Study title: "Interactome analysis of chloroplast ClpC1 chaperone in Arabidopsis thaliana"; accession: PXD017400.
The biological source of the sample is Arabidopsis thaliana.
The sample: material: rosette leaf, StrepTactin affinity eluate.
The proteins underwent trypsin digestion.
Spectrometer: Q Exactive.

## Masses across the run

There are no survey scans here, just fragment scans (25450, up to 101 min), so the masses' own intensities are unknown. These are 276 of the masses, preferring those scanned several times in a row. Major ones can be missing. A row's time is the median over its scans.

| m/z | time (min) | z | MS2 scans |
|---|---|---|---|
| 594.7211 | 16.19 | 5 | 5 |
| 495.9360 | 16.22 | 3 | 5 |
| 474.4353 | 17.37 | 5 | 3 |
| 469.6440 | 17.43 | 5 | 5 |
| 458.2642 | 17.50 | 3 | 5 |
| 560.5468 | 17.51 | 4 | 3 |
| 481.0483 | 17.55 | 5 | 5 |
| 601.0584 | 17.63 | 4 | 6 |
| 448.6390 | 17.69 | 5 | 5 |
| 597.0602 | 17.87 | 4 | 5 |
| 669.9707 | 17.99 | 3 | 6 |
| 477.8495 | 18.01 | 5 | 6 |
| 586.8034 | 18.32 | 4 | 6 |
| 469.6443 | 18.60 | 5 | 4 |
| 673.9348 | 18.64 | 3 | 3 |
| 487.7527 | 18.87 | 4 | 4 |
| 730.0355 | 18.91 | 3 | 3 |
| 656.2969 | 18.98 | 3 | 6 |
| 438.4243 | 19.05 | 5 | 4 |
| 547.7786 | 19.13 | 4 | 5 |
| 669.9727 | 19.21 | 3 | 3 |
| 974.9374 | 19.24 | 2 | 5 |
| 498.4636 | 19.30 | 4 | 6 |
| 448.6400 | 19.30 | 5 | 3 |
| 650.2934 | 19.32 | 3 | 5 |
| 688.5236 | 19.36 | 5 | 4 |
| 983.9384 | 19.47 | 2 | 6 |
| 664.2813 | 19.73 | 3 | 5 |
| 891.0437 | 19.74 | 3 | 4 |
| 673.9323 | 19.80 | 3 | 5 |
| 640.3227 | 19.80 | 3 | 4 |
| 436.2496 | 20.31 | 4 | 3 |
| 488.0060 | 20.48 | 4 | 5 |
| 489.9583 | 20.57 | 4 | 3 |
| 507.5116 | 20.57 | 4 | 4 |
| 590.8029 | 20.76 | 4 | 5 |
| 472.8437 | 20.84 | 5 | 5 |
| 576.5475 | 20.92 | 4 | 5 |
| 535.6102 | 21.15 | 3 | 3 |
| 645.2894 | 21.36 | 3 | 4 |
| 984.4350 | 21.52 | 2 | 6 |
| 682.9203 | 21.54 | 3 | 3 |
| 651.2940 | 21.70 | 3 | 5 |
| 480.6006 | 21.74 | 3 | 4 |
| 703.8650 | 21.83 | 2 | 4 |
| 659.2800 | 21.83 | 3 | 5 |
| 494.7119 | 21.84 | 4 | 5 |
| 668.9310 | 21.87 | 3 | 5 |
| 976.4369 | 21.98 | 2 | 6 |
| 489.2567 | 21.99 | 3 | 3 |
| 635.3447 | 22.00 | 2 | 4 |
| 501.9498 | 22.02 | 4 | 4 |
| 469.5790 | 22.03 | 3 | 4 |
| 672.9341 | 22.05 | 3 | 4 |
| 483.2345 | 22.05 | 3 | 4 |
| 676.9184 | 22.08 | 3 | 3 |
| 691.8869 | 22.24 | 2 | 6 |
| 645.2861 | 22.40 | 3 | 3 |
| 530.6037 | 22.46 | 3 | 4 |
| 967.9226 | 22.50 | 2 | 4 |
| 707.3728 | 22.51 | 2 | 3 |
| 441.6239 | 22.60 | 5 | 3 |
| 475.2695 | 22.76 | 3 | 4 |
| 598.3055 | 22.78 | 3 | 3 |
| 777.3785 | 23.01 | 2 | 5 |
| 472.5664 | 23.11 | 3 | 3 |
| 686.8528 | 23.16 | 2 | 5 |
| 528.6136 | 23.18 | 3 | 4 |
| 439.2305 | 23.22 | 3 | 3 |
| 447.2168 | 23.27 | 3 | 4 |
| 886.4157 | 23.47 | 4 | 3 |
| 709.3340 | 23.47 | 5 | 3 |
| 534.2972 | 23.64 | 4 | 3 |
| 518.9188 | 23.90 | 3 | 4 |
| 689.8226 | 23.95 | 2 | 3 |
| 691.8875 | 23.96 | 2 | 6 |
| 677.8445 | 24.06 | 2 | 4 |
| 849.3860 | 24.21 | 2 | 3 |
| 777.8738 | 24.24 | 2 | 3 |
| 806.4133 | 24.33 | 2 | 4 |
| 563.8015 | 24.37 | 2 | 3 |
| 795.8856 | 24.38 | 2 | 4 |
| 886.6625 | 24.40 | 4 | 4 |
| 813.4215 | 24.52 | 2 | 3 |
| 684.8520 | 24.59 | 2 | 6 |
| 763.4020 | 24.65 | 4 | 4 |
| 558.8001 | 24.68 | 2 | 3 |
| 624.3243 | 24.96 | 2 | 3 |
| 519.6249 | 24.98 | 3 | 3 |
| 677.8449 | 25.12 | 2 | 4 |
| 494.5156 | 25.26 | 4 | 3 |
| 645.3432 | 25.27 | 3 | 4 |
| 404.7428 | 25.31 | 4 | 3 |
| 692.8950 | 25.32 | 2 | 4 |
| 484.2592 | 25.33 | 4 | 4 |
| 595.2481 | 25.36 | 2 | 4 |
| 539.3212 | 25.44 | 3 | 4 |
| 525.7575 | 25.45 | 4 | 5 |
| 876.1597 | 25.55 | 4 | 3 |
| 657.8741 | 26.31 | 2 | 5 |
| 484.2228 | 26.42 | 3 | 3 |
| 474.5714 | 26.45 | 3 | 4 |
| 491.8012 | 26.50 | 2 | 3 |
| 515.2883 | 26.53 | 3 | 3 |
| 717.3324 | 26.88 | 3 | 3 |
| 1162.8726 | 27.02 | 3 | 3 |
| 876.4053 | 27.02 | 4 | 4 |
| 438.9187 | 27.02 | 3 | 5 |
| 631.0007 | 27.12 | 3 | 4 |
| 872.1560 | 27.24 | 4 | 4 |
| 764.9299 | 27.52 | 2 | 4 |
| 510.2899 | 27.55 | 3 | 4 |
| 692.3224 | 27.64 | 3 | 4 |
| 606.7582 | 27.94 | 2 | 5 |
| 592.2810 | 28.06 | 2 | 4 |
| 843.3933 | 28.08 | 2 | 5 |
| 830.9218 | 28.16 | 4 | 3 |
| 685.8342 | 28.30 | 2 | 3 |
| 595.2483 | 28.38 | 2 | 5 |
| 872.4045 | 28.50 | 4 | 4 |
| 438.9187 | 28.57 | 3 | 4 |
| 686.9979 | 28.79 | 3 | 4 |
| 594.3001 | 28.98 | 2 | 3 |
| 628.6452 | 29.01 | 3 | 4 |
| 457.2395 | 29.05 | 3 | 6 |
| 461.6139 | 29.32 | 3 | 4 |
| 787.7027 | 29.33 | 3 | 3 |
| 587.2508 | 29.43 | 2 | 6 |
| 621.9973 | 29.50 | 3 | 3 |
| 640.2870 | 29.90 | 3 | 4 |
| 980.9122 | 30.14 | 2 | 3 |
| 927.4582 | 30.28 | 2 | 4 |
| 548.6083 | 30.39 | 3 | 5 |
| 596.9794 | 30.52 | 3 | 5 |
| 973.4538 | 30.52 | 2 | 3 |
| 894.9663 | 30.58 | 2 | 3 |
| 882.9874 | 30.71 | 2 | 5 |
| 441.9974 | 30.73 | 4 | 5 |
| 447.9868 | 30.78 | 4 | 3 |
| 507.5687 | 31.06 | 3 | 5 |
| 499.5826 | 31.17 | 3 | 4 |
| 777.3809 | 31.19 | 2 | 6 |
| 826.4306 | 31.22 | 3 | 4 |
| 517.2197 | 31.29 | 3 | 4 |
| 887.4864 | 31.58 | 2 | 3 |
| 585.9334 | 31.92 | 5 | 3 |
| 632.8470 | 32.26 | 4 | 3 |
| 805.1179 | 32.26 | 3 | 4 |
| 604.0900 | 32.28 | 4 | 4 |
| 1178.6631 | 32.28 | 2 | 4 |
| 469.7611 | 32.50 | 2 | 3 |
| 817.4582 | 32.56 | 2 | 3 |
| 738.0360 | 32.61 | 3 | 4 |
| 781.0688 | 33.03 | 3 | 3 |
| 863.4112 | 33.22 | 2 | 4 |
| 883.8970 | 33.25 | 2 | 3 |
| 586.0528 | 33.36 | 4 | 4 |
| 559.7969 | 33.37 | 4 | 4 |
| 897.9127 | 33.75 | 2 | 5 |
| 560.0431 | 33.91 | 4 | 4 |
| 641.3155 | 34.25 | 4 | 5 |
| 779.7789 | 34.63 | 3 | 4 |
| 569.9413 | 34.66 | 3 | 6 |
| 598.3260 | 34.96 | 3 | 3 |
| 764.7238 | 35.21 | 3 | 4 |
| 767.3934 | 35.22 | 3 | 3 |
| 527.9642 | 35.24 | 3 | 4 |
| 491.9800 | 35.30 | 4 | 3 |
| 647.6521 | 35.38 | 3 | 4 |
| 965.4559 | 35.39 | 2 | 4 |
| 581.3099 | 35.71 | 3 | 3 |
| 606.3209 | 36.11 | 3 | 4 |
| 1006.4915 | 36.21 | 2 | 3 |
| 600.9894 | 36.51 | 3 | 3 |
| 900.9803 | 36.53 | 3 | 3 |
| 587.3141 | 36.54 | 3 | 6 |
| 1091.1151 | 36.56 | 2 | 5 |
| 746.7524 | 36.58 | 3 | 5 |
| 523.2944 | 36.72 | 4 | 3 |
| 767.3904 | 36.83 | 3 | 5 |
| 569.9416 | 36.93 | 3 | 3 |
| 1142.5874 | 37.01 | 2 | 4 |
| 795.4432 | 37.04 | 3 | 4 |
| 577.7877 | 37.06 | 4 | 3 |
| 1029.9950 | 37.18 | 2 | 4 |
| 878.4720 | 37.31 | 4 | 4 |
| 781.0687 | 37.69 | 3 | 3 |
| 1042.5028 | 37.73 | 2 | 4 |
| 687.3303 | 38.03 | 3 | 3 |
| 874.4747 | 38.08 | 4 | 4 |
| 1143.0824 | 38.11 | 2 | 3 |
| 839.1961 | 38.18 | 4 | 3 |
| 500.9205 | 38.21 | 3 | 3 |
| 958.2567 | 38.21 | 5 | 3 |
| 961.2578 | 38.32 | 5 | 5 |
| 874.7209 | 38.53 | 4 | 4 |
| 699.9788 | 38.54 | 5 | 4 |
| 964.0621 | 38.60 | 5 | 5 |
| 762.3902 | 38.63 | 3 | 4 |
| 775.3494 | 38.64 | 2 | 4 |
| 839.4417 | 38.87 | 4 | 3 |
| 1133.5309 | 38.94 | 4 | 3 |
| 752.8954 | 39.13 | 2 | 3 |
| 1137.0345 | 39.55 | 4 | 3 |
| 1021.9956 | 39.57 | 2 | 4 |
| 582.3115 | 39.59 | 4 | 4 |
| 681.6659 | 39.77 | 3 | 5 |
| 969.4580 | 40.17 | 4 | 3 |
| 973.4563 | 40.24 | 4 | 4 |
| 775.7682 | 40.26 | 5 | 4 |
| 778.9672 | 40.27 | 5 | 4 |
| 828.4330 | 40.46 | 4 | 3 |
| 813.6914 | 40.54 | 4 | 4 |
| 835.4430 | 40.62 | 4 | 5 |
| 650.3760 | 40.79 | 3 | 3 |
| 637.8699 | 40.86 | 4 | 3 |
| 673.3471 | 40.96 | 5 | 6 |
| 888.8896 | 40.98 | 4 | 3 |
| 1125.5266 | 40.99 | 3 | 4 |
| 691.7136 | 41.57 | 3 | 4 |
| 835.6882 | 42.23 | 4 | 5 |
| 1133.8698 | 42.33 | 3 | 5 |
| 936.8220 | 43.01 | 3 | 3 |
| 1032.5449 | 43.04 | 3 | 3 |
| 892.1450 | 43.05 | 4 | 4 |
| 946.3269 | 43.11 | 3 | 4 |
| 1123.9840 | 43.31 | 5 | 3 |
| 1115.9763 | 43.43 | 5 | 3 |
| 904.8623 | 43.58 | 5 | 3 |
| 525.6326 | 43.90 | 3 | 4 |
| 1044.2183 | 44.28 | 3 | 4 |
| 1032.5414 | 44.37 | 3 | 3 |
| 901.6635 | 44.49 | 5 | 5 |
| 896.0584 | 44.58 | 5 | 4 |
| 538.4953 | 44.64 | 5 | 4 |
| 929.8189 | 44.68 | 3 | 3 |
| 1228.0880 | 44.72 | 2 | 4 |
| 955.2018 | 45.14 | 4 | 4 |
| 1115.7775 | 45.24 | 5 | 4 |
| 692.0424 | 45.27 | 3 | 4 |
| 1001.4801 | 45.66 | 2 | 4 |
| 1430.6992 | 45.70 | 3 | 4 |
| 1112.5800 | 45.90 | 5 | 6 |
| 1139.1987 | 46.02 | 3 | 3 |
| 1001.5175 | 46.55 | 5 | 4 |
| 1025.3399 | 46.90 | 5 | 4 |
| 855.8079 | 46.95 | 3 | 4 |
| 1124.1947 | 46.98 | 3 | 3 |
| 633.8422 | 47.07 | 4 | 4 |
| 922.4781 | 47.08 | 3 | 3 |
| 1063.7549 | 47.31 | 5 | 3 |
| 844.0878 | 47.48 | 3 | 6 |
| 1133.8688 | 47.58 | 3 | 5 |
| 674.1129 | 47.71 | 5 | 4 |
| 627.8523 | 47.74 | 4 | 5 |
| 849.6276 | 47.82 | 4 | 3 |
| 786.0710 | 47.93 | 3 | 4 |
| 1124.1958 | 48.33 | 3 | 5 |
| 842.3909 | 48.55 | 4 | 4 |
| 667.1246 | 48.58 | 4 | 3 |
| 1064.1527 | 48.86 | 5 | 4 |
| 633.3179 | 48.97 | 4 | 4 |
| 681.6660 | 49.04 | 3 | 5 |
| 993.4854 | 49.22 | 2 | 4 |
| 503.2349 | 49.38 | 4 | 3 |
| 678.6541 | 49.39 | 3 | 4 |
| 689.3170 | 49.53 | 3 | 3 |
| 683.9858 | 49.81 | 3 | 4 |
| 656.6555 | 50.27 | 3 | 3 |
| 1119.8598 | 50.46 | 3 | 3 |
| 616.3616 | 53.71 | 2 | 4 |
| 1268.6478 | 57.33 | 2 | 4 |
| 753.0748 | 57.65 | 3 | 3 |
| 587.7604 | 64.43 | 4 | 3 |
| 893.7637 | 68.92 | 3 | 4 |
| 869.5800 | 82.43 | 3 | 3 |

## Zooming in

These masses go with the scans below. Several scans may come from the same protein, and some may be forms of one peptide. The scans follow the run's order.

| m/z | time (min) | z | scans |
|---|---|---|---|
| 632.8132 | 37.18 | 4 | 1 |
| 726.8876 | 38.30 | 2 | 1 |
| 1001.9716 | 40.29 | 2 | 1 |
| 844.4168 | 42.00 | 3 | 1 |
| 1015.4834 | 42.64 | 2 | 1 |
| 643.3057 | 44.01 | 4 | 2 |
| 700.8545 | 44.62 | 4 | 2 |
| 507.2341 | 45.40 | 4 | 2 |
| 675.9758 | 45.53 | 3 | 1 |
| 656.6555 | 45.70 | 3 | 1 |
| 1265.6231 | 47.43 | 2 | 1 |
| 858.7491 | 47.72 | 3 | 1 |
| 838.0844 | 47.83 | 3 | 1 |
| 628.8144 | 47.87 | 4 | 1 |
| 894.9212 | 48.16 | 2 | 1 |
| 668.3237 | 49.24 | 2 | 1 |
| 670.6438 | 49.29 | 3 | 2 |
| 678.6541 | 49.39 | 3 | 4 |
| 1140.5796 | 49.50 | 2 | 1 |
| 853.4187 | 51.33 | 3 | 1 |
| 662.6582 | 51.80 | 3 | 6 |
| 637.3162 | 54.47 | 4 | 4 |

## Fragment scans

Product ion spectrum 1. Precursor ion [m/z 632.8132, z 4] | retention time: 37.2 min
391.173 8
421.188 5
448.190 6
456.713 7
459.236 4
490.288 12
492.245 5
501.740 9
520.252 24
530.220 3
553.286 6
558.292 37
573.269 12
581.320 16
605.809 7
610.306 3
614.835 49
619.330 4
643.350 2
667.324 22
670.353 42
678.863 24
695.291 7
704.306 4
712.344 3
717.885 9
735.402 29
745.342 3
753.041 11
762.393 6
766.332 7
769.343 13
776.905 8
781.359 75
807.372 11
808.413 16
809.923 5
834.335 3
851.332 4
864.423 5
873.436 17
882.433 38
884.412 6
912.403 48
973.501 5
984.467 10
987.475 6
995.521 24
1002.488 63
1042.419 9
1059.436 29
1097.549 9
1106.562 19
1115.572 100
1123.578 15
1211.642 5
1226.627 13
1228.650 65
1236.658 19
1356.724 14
Potential peptides:
- AHPDVFNMM(+15.99)LQILED(-18.01)GRLTDSK | long shot, 35%
- AHPDVFNMM(+15.99)LQILEDGRLTD(-18.01)SK | long shot, 30%
- AHPDVFNMM(+15.99)LQILEDGRLT(-18.01)DSK | long shot, 10%
- AHPDVFNMM(+15.99)LQILEDGRLTDS(-18.01)K | long shot, 5%
The site of the modification is ambiguous.
Protein: Chaperone protein ClpC1, chloroplastic (CLPC1, Q9FI56) (or a close relative)
Peak assignments, assuming the first: 873.436 -> y8 | 1002.488 -> y9 | 501.740 -> y9++ | 1115.572 -> y10 | 558.292 -> y10++ | 1228.650 -> y11 | 614.835 -> y11++ | 1356.724 -> y12 | 678.863 -> y12++ | 735.402 -> y13++ | 421.188 -> b4 | 520.252 -> b5 | 667.324 -> b6 | 781.359 -> b7 | 912.403 -> b8 | 456.713 -> b8++ | 1059.436 -> b9 | 530.220 -> b9++ | 984.467 -> y9-H2O | 1097.549 -> y10-H2O | 1211.642 -> y11-NH3 | 670.353 -> y12-NH3++ | 448.190 -> b8-NH3++ | 1042.419 -> b9-NH3 | 884.412 -> a8 | 573.269 -> internal-PDVFN | 704.306 -> internal-PDVFNM

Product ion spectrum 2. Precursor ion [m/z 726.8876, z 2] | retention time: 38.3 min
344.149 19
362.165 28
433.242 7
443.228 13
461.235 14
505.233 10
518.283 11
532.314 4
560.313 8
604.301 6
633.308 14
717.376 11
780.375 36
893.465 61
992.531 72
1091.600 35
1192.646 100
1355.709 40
Potential peptides:
- PYTVVLFDEIEK | near certain, 99%
Protein: Chaperone protein ClpC1, chloroplastic (CLPC1, Q9FI56)
Peak assignments: 518.283 -> y4 | 633.308 -> y5 | 780.375 -> y6 | 893.465 -> y7 | 992.531 -> y8 | 1091.600 -> y9 | 1192.646 -> y10 | 1355.709 -> y11 | 461.235 -> b4 | 560.313 -> b5 | 443.228 -> b4-H2O | 433.242 -> a4 | 532.314 -> a5 | 505.233 -> internal-LFDE

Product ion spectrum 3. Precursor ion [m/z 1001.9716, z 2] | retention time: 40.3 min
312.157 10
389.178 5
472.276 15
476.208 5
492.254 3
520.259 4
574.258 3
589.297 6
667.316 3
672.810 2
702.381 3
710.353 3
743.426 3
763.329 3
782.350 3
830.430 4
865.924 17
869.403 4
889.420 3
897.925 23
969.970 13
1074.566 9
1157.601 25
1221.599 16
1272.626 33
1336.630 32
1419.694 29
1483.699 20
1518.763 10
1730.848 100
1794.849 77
Potential peptides:
- AHPDVFN(+0.98)M(+15.99)MLQILEDGR | very likely, 95%
- AHPDVFN(+0.98)MM(+15.99)LQILEDGR | long shot, 5%
The site of the modification is ambiguous.
Protein: Chaperone protein ClpC1, chloroplastic (CLPC1, Q9FI56) (or a close relative)
Peak assignments, assuming the first: 476.208 -> y4 | 589.297 -> y5 | 702.381 -> y6 | 1074.566 -> y9 | 1221.599 -> y10 | 1336.630 -> y11 | 1483.699 -> y12 | 1794.849 -> y15 | 897.925 -> y15++ | 520.259 -> b5 | 667.316 -> b6 | 782.350 -> b7 | 1157.601 -> y10-CH4SO | 1272.626 -> y11-CH4SO | 1419.694 -> y12-CH4SO | 1518.763 -> y13-CH4SO | 1730.848 -> y15-CH4SO | 865.924 -> y15-CH4SO++ | 889.420 -> y15-NH3++ | 969.970 -> precursor-CH4SO++ | 312.157 -> internal-PDV

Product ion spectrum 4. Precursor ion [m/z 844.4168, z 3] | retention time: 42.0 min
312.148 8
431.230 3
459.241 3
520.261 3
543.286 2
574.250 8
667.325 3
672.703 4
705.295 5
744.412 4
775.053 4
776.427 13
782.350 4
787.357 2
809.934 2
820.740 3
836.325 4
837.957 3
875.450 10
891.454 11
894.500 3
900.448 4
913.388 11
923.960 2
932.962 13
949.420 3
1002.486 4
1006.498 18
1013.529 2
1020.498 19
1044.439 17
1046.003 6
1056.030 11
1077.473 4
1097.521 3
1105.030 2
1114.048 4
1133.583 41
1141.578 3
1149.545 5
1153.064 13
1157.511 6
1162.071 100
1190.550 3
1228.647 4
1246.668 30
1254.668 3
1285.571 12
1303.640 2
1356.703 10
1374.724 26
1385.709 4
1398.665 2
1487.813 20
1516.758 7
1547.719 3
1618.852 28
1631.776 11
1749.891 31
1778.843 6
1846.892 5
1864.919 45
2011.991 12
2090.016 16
Relative to scan 3, the neutral mass is about 528.30 Da heavier. Recurring here: that scan's b6 and b7. Moved by the same mass, divided by the ion's charge: scan 3's y10 to 1749.891 (y15 here), y11 to 1864.919 (y16 here), y12 to 2011.991 (y17 here), y15++ to 1162.071 (y20++ here).
Potential peptides:
- AHPDVFN(+0.98)MMLQILEDGRLTDSK | near certain, 99%
Protein: Chaperone protein ClpC1, chloroplastic (CLPC1, Q9FI56) (or a close relative)
Peak assignments: 776.427 -> y7 | 891.454 -> y8 | 1020.498 -> y9 | 1133.583 -> y10 | 1246.668 -> y11 | 1374.724 -> y12 | 1487.813 -> y13 | 744.412 -> y13++ | 1618.852 -> y14 | 809.934 -> y14++ | 1749.891 -> y15 | 875.450 -> y15++ | 1864.919 -> y16 | 932.962 -> y16++ | 2011.991 -> y17 | 1006.498 -> y17++ | 1056.030 -> y18++ | 1162.071 -> y20++ | 775.053 -> y20+++ | 820.740 -> y21+++ | 667.325 -> b6 | 782.350 -> b7 | 913.388 -> b8 | 1044.439 -> b9 | 1157.511 -> b10 | 1285.571 -> b11 | 1398.665 -> b12 | 1149.545 -> b20++ | 1002.486 -> y9-H2O | 1228.647 -> y11-H2O | 1356.703 -> y12-H2O | 1846.892 -> y16-H2O | 923.960 -> y16-H2O++ | 1105.030 -> y19-NH3++ | 1153.064 -> y20-H2O++ | 574.250 -> internal-PDVFN(+0.98) | 705.295 -> internal-PDVFN(+0.98)M

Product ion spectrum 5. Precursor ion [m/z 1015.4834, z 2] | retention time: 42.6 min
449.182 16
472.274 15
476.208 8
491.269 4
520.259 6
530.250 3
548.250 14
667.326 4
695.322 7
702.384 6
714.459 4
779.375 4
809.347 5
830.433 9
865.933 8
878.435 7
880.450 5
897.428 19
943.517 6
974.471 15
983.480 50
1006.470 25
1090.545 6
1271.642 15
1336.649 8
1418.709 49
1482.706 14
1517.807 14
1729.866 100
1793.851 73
Potential peptides:
- (+27.99)-AHPDVFNMM(+15.99)LQILEDGR | likely, 80%
- (+27.99)-AHPDVFNM(+15.99)MLQILEDGR | long shot, 10%
The site of the modification is ambiguous.
Protein: Chaperone protein ClpC1, chloroplastic (CLPC1, Q9FI56) (or a close relative)
Peak assignments, assuming the first: 476.208 -> y4 | 702.384 -> y6 | 830.433 -> y7 | 943.517 -> y8 | 1090.545 -> y9 | 1482.706 -> y12 | 1793.851 -> y15 | 897.428 -> y15++ | 449.182 -> b4 | 548.250 -> b5 | 695.322 -> b6 | 809.347 -> b7 | 1271.642 -> y11-CH4SO | 1418.709 -> y12-CH4SO | 983.480 -> precursor-CH4SO++ | 1006.470 -> precursor-H2O++

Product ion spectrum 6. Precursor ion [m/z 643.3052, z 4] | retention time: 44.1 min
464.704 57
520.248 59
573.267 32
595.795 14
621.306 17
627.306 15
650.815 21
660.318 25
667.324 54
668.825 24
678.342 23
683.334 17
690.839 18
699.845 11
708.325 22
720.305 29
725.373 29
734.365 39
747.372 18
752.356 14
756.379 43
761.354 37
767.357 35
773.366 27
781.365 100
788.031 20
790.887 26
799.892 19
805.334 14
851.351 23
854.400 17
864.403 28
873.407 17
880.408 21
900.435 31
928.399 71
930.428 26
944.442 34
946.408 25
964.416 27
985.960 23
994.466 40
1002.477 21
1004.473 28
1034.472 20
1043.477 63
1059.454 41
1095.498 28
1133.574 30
Potential peptides:
- AHPDVFNM(+15.99)MLQILEDGRLTDSK with an aluminium ion in place of three protons (+23.958 Da); the site is not settled | toss-up, 40%
Protein: Chaperone protein ClpC1, chloroplastic (CLPC1, Q9FI56) (or a close relative), if the peptide is right
Peak assignments: 699.845 -> y12++ | 756.379 -> y13++ | 788.031 -> y20+++ | 520.248 -> b5 | 667.324 -> b6 | 781.365 -> b7 | 928.399 -> b8 | 464.704 -> b8++ | 1059.454 -> b9 | 1004.473 -> b17++ | 627.306 -> y11-NH3++ | 690.839 -> y12-H2O++ | 747.372 -> y13-H2O++ | 864.403 -> b8-CH4SO | 573.267 -> internal-PDVFN | 720.305 -> internal-PDVFNM(+15.99)

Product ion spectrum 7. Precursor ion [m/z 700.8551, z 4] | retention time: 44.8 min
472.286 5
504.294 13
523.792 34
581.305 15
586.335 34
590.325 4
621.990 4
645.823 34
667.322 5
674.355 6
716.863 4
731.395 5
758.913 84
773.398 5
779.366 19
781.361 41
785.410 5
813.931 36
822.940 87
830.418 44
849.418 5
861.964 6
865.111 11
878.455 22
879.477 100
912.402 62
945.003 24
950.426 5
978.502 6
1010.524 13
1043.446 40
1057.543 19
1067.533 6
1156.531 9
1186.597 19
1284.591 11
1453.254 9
Potential peptides:
- AHPDVFNMMLQILEDGRLTDSK(+57.02)GR | long shot, 35%
Protein: Chaperone protein ClpC1, chloroplastic (CLPC1, Q9FI56) (or a close relative), if the peptide is right
Peak assignments: 504.294 -> y4 | 523.792 -> y9++ | 581.305 -> y10++ | 645.823 -> y11++ | 758.913 -> y13++ | 822.940 -> y14++ | 879.477 -> y15++ | 945.003 -> y16++ | 1010.524 -> y17++ | 1067.533 -> y18++ | 667.322 -> b6 | 781.361 -> b7 | 912.402 -> b8 | 1043.446 -> b9 | 1156.531 -> b10 | 1284.591 -> b11 | 813.931 -> y14-H2O++

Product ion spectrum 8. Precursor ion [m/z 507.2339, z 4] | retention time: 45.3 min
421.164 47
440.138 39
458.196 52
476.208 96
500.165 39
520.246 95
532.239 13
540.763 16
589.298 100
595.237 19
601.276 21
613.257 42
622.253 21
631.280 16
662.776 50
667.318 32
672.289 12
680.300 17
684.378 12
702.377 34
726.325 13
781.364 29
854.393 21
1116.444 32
Potential peptides:
- AHPDVFNMM(+15.99)LQILEDGR with an aluminium ion in place of three protons (+23.958 Da) (unlocalised) | long shot, 20%
- AHPDVFNM(+15.99)MLQILEDGR with an aluminium ion in place of three protons (+23.958 Da) (unlocalised) | long shot, 20%
The site of the modification is ambiguous.
Protein: Chaperone protein ClpC1, chloroplastic (CLPC1, Q9FI56) (or a close relative), if the peptide is right
Peak assignments, assuming the first: 500.165 -> y4 | 613.257 -> y5 | 726.325 -> y6 | 854.393 -> y7 | 680.300 -> y11++ | 520.246 -> b5 | 667.318 -> b6 | 781.364 -> b7 | 595.237 -> y5-H2O

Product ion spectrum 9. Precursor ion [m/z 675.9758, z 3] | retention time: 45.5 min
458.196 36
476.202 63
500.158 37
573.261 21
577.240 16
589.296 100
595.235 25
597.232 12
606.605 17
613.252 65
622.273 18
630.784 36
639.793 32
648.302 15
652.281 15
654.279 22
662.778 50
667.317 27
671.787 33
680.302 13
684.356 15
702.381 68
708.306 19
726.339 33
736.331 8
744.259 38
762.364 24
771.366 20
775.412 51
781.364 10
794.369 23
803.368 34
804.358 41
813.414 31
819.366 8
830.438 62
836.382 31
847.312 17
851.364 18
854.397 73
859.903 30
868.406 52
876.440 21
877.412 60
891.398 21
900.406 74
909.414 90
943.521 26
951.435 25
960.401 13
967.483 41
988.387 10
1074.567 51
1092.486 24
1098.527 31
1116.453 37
Against scan 4, this peptide measures about 505.32 Da lighter. Recurring here: scan 4's b6. Shifted by that mass, divided by the ion's charge: that scan's y16++ to 680.302 (y11++ here), y18++ to 803.368 (y13++ here), y20++ to 909.414 (y15++ here).
Potential peptides:
- AHPDVFNM(+15.99)MLQILEDGR and an aluminium ion in place of three protons (+23.958 Da), position not fixed by the fragments | very likely, 85%
- AHPDVFNMM(+15.99)LQILEDGR + an aluminium ion in place of three protons (+23.958 Da) (site open) | long shot, 5%
The site of the modification is ambiguous.
Protein: Chaperone protein ClpC1, chloroplastic (CLPC1, Q9FI56) (or a close relative)
Peak assignments, assuming the first: 500.158 -> y4 | 613.252 -> y5 | 726.339 -> y6 | 854.397 -> y7 | 967.483 -> y8 | 1098.527 -> y9 | 680.302 -> y11++ | 803.368 -> y13++ | 909.414 -> y15++ | 667.317 -> b6 | 781.364 -> b7 | 595.235 -> y5-H2O | 836.382 -> y7-H2O | 648.302 -> y11-CH4SO++ | 671.787 -> y11-NH3++ | 794.369 -> y13-H2O++ | 877.412 -> y15-CH4SO++ | 900.406 -> y15-H2O++

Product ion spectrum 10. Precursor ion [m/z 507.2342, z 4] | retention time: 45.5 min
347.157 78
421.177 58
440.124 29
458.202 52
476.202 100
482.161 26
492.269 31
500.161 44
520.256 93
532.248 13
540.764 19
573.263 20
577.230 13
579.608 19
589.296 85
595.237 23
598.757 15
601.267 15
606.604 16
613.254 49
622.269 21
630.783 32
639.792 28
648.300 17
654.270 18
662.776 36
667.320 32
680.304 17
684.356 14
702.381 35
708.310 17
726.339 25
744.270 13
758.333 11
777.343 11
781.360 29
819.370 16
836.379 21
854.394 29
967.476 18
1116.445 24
Potential peptides:
- AHPDVFNM(+15.99)MLQILEDGR + an aluminium ion in place of three protons (+23.958 Da) (site open) | toss-up, 50%
- AHPDVFNMM(+15.99)LQILEDGR and an aluminium ion in place of three protons (+23.958 Da), position not fixed by the fragments | toss-up, 40%
The site of the modification is ambiguous.
Protein: Chaperone protein ClpC1, chloroplastic (CLPC1, Q9FI56) (or a close relative)
Peak assignments, assuming the first: 500.161 -> y4 | 613.254 -> y5 | 726.339 -> y6 | 854.394 -> y7 | 967.476 -> y8 | 680.304 -> y11++ | 421.177 -> b4 | 520.256 -> b5 | 667.320 -> b6 | 781.360 -> b7 | 482.161 -> y4-H2O | 595.237 -> y5-H2O | 836.379 -> y7-H2O | 540.764 -> y9-H2O++ | 648.300 -> y11-CH4SO++ | 573.263 -> internal-PDVFN

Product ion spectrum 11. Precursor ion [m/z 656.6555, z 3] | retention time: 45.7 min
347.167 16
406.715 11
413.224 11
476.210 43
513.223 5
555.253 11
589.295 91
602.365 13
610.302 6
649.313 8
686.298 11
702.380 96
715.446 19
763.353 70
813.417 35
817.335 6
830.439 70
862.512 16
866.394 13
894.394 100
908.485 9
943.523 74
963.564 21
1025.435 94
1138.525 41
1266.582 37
Relative to scan 3, this peptide measures about 34.98 Da lighter. The peaks in common include scan 3's y4, y5 and y6.
Potential peptides:
- AHPD(-18.01)VFNMMLQILEDGR | likely, 80%
Protein: Chaperone protein ClpC1, chloroplastic (CLPC1, Q9FI56) (or a close relative), if the peptide is right
Peak assignments: 347.167 -> y3 | 476.210 -> y4 | 589.295 -> y5 | 702.380 -> y6 | 830.439 -> y7 | 943.523 -> y8 | 649.313 -> b6 | 763.353 -> b7 | 894.394 -> b8 | 1025.435 -> b9 | 513.223 -> b9++ | 1138.525 -> b10 | 1266.582 -> b11 | 813.417 -> y7-NH3 | 406.715 -> y7-H2O++ | 866.394 -> a8 | 686.298 -> internal-PD(-18.01)VFNM

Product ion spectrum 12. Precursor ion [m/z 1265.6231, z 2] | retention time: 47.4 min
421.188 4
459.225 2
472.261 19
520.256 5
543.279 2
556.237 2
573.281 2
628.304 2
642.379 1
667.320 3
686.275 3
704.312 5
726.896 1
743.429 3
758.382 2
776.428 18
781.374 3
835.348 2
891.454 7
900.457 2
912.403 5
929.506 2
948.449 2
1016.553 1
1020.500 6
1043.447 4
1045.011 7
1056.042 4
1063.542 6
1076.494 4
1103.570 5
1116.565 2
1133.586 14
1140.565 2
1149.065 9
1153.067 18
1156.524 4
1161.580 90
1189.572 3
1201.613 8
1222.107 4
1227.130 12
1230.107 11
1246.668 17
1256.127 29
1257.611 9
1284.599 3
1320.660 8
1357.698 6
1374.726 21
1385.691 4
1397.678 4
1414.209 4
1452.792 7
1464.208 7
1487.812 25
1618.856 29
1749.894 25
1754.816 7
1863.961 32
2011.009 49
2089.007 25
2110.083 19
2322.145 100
Relative to scan 4, this peptide measures about 1.00 Da lighter. Recurring here: scan 4's y8, y9, y10, y11, y12, y13, y14 and y15. Shifted by that mass: scan 4's b8 to 912.403, b9 to 1043.447, b10 to 1156.524, b11 to 1284.599, b12 to 1397.678.
Potential peptides:
- AHPDVFNMMLQILEDGRLTDSK | near certain, 99%
Protein: Chaperone protein ClpC1, chloroplastic (CLPC1, Q9FI56) (or a close relative)
Peak assignments: 776.428 -> y7 | 891.454 -> y8 | 1020.500 -> y9 | 1133.586 -> y10 | 1246.668 -> y11 | 1374.726 -> y12 | 1487.812 -> y13 | 1618.856 -> y14 | 1749.894 -> y15 | 1863.961 -> y16 | 2011.009 -> y17 | 2110.083 -> y18 | 2322.145 -> y20 | 1161.580 -> y20++ | 1230.107 -> y21++ | 421.188 -> b4 | 520.256 -> b5 | 667.320 -> b6 | 781.374 -> b7 | 912.403 -> b8 | 1043.447 -> b9 | 1156.524 -> b10 | 1284.599 -> b11 | 1397.678 -> b12 | 1754.816 -> b15 | 1149.065 -> b20++ | 1116.565 -> y10-NH3 | 1357.698 -> y12-NH3 | 1153.067 -> y20-NH3++ | 1140.565 -> b20-NH3++ | 459.225 -> internal-PDVF | 704.312 -> internal-PDVFNM

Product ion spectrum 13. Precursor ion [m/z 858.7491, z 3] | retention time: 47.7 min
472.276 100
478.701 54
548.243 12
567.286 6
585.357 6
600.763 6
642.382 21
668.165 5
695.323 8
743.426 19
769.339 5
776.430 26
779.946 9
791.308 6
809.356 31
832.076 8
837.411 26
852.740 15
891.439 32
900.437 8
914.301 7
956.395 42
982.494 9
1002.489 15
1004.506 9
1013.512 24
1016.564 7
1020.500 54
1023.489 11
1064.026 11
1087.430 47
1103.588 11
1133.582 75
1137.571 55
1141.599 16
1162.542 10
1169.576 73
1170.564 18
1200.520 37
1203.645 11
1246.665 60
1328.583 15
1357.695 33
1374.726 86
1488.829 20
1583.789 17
Compared with scan 12, the neutral mass is about 43.99 Da heavier. Shared peaks include scan 12's y7, y9, y10, y11 and y12. Shifted by that mass: scan 12's b8 to 956.395, b9 to 1087.430, b10 to 1200.520, b11 to 1328.583.
Potential peptides:
- (+27.99)-AHPDVFNM(+15.99)MLQILEDGRLTDSK | likely, 65%
Protein: Chaperone protein ClpC1, chloroplastic (CLPC1, Q9FI56) (or a close relative), if the peptide is right
Peak assignments: 776.430 -> y7 | 1020.500 -> y9 | 1133.582 -> y10 | 567.286 -> y10++ | 1246.665 -> y11 | 1374.726 -> y12 | 1169.576 -> y20++ | 548.243 -> b5 | 695.323 -> b6 | 809.356 -> b7 | 956.395 -> b8 | 478.701 -> b8++ | 1087.430 -> b9 | 1200.520 -> b10 | 600.763 -> b10++ | 1328.583 -> b11 | 1002.489 -> y9-H2O | 1357.695 -> y12-NH3 | 1137.571 -> y20-CH4SO++ | 1162.542 -> b20-NH3++ | 852.740 -> precursor-H2O+++

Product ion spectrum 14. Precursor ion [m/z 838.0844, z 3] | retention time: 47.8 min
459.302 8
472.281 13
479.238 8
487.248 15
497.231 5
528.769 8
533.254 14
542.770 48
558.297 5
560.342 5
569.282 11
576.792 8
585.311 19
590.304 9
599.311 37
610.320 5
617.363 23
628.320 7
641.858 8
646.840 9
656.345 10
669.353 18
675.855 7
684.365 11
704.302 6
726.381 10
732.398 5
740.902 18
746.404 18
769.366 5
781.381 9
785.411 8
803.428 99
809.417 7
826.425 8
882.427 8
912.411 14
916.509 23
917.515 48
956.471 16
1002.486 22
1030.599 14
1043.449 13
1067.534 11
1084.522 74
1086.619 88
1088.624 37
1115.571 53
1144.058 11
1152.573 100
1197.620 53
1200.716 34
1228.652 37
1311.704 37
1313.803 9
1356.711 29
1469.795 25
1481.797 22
Potential peptides:
- AHPDVFNMMLQILEDGRLTD(-18.01)SK | long shot, 15%
- AHPDVFNMMLQILED(-18.01)GRLTDSK | long shot, 10%
- AHPDVFNMMLQILE(-18.01)DGRLTDSK | long shot, 5%
- AHPDVFNMMLQILEDGRLT(-18.01)DSK | long shot, 5%
The site of the modification is ambiguous.
Protein: Chaperone protein ClpC1, chloroplastic (CLPC1, Q9FI56) (or a close relative), if the peptide is right
Peak assignments, assuming the first: 1002.486 -> y9 | 1115.571 -> y10 | 1228.652 -> y11 | 1356.711 -> y12 | 1469.795 -> y13 | 1152.573 -> y20++ | 912.411 -> b8 | 1043.449 -> b9 | 684.365 -> y6-NH3 | 1144.058 -> y20-NH3++

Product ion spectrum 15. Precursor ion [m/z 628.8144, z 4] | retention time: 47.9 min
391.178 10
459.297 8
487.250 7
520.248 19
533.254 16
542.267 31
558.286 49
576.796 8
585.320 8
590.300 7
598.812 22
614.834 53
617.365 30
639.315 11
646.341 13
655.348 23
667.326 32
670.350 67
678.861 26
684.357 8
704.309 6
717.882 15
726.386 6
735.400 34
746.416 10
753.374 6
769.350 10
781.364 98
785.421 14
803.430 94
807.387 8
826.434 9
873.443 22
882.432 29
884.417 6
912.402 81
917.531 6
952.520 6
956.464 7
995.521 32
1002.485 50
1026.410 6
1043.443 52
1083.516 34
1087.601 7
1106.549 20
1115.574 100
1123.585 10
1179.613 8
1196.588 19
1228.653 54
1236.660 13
Potential peptides:
- AHPDVFNMMLQILED(-18.01)GRLTDSK | long shot, 15%
- AHPDVFNMMLQILEDGRLTD(-18.01)SK | long shot, 15%
- AHPDVFNMMLQILEDGRLT(-18.01)DSK | long shot, 5%
The site of the modification is ambiguous.
Protein: Chaperone protein ClpC1, chloroplastic (CLPC1, Q9FI56) (or a close relative), if the peptide is right
Peak assignments, assuming the first: 873.443 -> y8 | 1002.485 -> y9 | 1115.574 -> y10 | 558.286 -> y10++ | 1228.653 -> y11 | 614.834 -> y11++ | 678.861 -> y12++ | 735.400 -> y13++ | 520.248 -> b5 | 667.326 -> b6 | 781.364 -> b7 | 391.178 -> b7++ | 912.402 -> b8 | 1043.443 -> b9 | 670.350 -> y12-NH3++ | 726.386 -> y13-H2O++ | 1026.410 -> b9-NH3 | 704.309 -> internal-PDVFNM

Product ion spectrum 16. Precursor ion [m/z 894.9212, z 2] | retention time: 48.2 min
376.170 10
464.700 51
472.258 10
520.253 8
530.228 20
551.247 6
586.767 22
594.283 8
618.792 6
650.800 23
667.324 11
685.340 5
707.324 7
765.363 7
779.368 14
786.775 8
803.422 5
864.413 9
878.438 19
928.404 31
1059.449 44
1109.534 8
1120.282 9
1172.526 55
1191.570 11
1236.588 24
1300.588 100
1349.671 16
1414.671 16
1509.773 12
Potential peptides:
- AHPDVFNM(+15.99)MLQILED | near certain, 98%
Protein: Chaperone protein ClpC1, chloroplastic (CLPC1, Q9FI56) (or a close relative)
Peak assignments: 376.170 -> y3 | 520.253 -> b5 | 667.324 -> b6 | 928.404 -> b8 | 464.700 -> b8++ | 1059.449 -> b9 | 530.228 -> b9++ | 1172.526 -> b10 | 586.767 -> b10++ | 1300.588 -> b11 | 650.800 -> b11++ | 707.324 -> b12++ | 1236.588 -> b11-CH4SO | 1349.671 -> b12-CH4SO

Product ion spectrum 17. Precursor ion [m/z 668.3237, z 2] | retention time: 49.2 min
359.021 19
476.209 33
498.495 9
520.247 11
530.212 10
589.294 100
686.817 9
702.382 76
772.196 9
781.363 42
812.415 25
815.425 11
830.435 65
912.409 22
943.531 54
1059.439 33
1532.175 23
Compared with scan 3, this peptide measures about 667.30 Da lighter. Shared peaks include scan 3's y4, y5 and y6.
Potential peptides:
- NMM(+15.99)LQILEDGR | likely, 75%
- NM(+15.99)MLQILEDGR | long shot, 20%
The site of the modification is ambiguous.
Protein: Chaperone protein ClpC1, chloroplastic (CLPC1, Q9FI56) (or a close relative)
Peak assignments, assuming the first: 476.209 -> y4 | 589.294 -> y5 | 702.382 -> y6 | 830.435 -> y7 | 943.531 -> y8 | 812.415 -> y7-H2O

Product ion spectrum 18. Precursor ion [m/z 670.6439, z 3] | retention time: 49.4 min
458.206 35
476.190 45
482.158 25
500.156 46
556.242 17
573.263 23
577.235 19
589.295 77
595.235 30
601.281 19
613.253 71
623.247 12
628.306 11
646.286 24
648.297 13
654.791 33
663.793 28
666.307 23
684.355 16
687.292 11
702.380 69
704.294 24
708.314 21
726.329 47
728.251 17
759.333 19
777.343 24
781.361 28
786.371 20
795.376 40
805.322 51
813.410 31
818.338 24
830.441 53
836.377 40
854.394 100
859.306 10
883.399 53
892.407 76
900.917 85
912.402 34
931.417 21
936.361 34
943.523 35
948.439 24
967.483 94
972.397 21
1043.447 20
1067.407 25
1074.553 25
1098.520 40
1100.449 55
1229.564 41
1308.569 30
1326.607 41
Potential peptides:
- AHPDVFNMMLQILEDGR plus an aluminium ion in place of three protons (+23.958 Da), site not determined | toss-up, 40%
Protein: Chaperone protein ClpC1, chloroplastic (CLPC1, Q9FI56) (or a close relative), if the peptide is right
Peak assignments: 613.253 -> y5 | 726.329 -> y6 | 854.394 -> y7 | 967.483 -> y8 | 1098.520 -> y9 | 1229.564 -> y10 | 795.376 -> y13++ | 601.281 -> y15+++ | 781.361 -> b7 | 912.402 -> b8 | 1043.447 -> b9 | 482.158 -> y4-H2O | 595.235 -> y5-H2O | 836.377 -> y7-H2O | 663.793 -> y11-NH3++ | 786.371 -> y13-H2O++ | 892.407 -> y15-H2O++ | 573.263 -> internal-PDVFN

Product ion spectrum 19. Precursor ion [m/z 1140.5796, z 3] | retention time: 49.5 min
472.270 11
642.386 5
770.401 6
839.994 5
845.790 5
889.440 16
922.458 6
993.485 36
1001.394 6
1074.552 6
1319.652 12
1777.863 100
Potential peptides:
- PYTVVLFDEIEKAHPDVFNMMLQILEDGR | toss-up, 60%
Protein: Chaperone protein ClpC1, chloroplastic (CLPC1, Q9FI56), if the peptide is right
Peak assignments: 472.270 -> y8++ | 1074.552 -> y9 | 1319.652 -> y11 | 1777.863 -> y15 | 889.440 -> y15++ | 993.485 -> y17++

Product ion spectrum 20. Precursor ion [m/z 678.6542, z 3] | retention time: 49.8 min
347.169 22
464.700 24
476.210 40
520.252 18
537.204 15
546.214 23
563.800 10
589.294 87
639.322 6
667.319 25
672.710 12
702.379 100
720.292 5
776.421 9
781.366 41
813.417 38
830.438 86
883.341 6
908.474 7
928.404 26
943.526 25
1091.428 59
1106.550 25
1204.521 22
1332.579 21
Against scan 9, this peptide measures about 8.04 Da heavier. The peaks in common include scan 9's b6 and b7. Shifted by that mass: that scan's y9 to 1106.550.
Potential peptides:
- AHPDVFNM(+15.99)M(+31.99)LQILEDGR | very likely, 90%
Protein: Chaperone protein ClpC1, chloroplastic (CLPC1, Q9FI56) (or a close relative)
Peak assignments: 347.169 -> y3 | 476.210 -> y4 | 589.294 -> y5 | 702.379 -> y6 | 830.438 -> y7 | 943.526 -> y8 | 1106.550 -> y9 | 520.252 -> b5 | 667.319 -> b6 | 781.366 -> b7 | 928.404 -> b8 | 464.700 -> b8++ | 1091.428 -> b9 | 546.214 -> b9++ | 1204.521 -> b10 | 1332.579 -> b11 | 813.417 -> y7-NH3 | 537.204 -> b9-H2O++ | 639.322 -> a6

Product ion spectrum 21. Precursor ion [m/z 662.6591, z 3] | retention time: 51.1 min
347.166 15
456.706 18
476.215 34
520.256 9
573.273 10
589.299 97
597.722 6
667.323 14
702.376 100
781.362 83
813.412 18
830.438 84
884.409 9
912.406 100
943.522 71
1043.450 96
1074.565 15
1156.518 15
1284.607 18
Against scan 12, this peptide measures about 544.28 Da lighter. Shared peaks include scan 12's b5, b6, b7, b8, b9, b10 and b11. Moved by the same mass: scan 12's y9 to 476.215 (y4 here), y10 to 589.299 (y5 here), y11 to 702.376 (y6 here), y12 to 830.438 (y7 here), y13 to 943.522 (y8 here).
Potential peptides:
- AHPDVFNMMLQILEDGR | near certain, 99%
Protein: Chaperone protein ClpC1, chloroplastic (CLPC1, Q9FI56) (or a close relative)
Peak assignments: 347.166 -> y3 | 476.215 -> y4 | 589.299 -> y5 | 702.376 -> y6 | 830.438 -> y7 | 943.522 -> y8 | 1074.565 -> y9 | 520.256 -> b5 | 667.323 -> b6 | 781.362 -> b7 | 912.406 -> b8 | 456.706 -> b8++ | 1043.450 -> b9 | 1156.518 -> b10 | 1284.607 -> b11 | 813.412 -> y7-NH3 | 884.409 -> a8 | 573.273 -> internal-PDVFN

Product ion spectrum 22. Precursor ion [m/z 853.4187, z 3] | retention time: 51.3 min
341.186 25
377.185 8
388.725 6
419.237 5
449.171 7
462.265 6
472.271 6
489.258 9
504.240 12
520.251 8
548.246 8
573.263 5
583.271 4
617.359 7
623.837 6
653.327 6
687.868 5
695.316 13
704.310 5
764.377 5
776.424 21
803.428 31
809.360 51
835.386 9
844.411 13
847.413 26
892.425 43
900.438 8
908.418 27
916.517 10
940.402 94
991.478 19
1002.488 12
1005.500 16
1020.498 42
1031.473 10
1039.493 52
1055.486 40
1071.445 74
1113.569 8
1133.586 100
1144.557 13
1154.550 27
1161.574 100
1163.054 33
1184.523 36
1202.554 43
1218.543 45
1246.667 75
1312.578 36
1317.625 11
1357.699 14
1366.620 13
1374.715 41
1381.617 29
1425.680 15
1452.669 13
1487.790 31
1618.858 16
Compared with scan 12, this peptide measures about 28.00 Da heavier. The peaks in common include that scan's y7, y9, y10, y11, y12, y13, y14 and y20++. Moved by the same mass: scan 12's b5 to 548.246, b6 to 695.316, b7 to 809.360, b8 to 940.402, b9 to 1071.445.
Potential peptides:
- (+27.99)-AHPDVFNMMLQILEDGRLTDSK | likely, 70%
Protein: Chaperone protein ClpC1, chloroplastic (CLPC1, Q9FI56) (or a close relative), if the peptide is right
Peak assignments: 776.424 -> y7 | 1020.498 -> y9 | 1133.586 -> y10 | 1246.667 -> y11 | 623.837 -> y11++ | 1374.715 -> y12 | 687.868 -> y12++ | 1487.790 -> y13 | 1618.858 -> y14 | 1161.574 -> y20++ | 449.171 -> b4 | 548.246 -> b5 | 695.316 -> b6 | 809.360 -> b7 | 940.402 -> b8 | 1071.445 -> b9 | 1184.523 -> b10 | 1312.578 -> b11 | 1425.680 -> b12 | 1163.054 -> b20++ | 1002.488 -> y9-H2O | 1357.699 -> y12-NH3 | 1154.550 -> b20-NH3++ | 520.251 -> a5 | 847.413 -> precursor-H2O+++ | 704.310 -> internal-PDVFNM

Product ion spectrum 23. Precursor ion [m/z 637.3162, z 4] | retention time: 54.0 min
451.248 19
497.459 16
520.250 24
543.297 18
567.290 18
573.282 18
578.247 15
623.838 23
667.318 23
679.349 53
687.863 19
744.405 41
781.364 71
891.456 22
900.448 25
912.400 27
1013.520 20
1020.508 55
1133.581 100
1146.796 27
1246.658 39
Relative to scan 12, this peptide measures about 16.00 Da heavier. Recurring here: scan 12's b5, b6, b7, b8, y8, y9, y10 and y11.
Potential peptides:
- AHPDVFNMM(+15.99)LQILEDGRLTDSK | very likely, 85%
Protein: Chaperone protein ClpC1, chloroplastic (CLPC1, Q9FI56) (or a close relative)
Peak assignments: 891.456 -> y8 | 1020.508 -> y9 | 1133.581 -> y10 | 567.290 -> y10++ | 1246.658 -> y11 | 623.838 -> y11++ | 687.863 -> y12++ | 744.405 -> y13++ | 520.250 -> b5 | 667.318 -> b6 | 781.364 -> b7 | 912.400 -> b8 | 679.349 -> y12-NH3++ | 578.247 -> b10-NH3++

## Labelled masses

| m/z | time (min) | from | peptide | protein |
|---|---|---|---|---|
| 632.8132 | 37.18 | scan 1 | AHPDVFNMM(+15.99)LQILED(-18.01)GRLTDSK (site uncertain) | CLPC1 (or a close relative) |
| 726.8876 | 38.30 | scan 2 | PYTVVLFDEIEK | CLPC1 |
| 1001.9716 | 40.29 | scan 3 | AHPDVFN(+0.98)M(+15.99)MLQILEDGR (site uncertain) | CLPC1 (or a close relative) |
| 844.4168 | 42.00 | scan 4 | AHPDVFN(+0.98)MMLQILEDGRLTDSK | CLPC1 (or a close relative) |
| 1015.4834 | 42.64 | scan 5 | (+27.99)-AHPDVFNMM(+15.99)LQILEDGR (site uncertain) | CLPC1 (or a close relative) |
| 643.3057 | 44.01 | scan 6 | AHPDVFNM(+15.99)MLQILEDGRLTDSK + an aluminium ion in place of three protons (+23.958 Da) (site open) (only a guess) | CLPC1 (or a close relative), if the peptide is right |
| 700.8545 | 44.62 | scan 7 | AHPDVFNMMLQILEDGRLTDSK(+57.02)GR (only a guess) | CLPC1 (or a close relative), if the peptide is right |
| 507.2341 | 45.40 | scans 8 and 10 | AHPDVFNM(+15.99)MLQILEDGR and an aluminium ion in place of three protons (+23.958 Da), position not fixed by the fragments (site uncertain) | CLPC1 (or a close relative) |
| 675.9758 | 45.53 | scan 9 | AHPDVFNM(+15.99)MLQILEDGR with an aluminium ion in place of three protons (+23.958 Da); the site is not settled (site uncertain) | CLPC1 (or a close relative) |
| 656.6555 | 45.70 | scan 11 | AHPD(-18.01)VFNMMLQILEDGR (uncertain) | CLPC1 (or a close relative), if the peptide is right |
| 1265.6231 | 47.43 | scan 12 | AHPDVFNMMLQILEDGRLTDSK | CLPC1 (or a close relative) |
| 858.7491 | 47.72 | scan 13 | (+27.99)-AHPDVFNM(+15.99)MLQILEDGRLTDSK (uncertain) | CLPC1 (or a close relative), if the peptide is right |
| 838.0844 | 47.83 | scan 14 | AHPDVFNMMLQILEDGRLTD(-18.01)SK (only a guess) | CLPC1 (or a close relative), if the peptide is right |
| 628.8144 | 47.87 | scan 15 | AHPDVFNMMLQILED(-18.01)GRLTDSK (only a guess) | CLPC1 (or a close relative), if the peptide is right |
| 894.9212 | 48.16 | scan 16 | AHPDVFNM(+15.99)MLQILED | CLPC1 (or a close relative) |
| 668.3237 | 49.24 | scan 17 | NMM(+15.99)LQILEDGR (site uncertain) | CLPC1 (or a close relative) |
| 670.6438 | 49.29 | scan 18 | AHPDVFNMMLQILEDGR plus an aluminium ion in place of three protons (+23.958 Da), site not determined (only a guess) | CLPC1 (or a close relative), if the peptide is right |
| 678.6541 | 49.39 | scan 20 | AHPDVFNM(+15.99)M(+31.99)LQILEDGR | CLPC1 (or a close relative) |
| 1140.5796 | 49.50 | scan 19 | PYTVVLFDEIEKAHPDVFNMMLQILEDGR (uncertain) | CLPC1, if the peptide is right |
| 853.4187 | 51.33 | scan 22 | (+27.99)-AHPDVFNMMLQILEDGRLTDSK (uncertain) | CLPC1 (or a close relative), if the peptide is right |
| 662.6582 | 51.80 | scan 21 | AHPDVFNMMLQILEDGR | CLPC1 (or a close relative) |
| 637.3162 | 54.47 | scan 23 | AHPDVFNMM(+15.99)LQILEDGRLTDSK | CLPC1 (or a close relative) |

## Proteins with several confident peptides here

- Scans 1, 2, 3, 4, 5, 9, 10, 12, 16, 17, 20, 21 and 23: 5 peptides of Chaperone protein ClpC1, chloroplastic (CLPC1, Q9FI56). These scans cover residues 710-743 of its 929 residues. 4 of the peptides could also come from a close relative. Scans 6, 7, 8, 11, 13, 14, 15, 18, 19 and 22 may belong here too.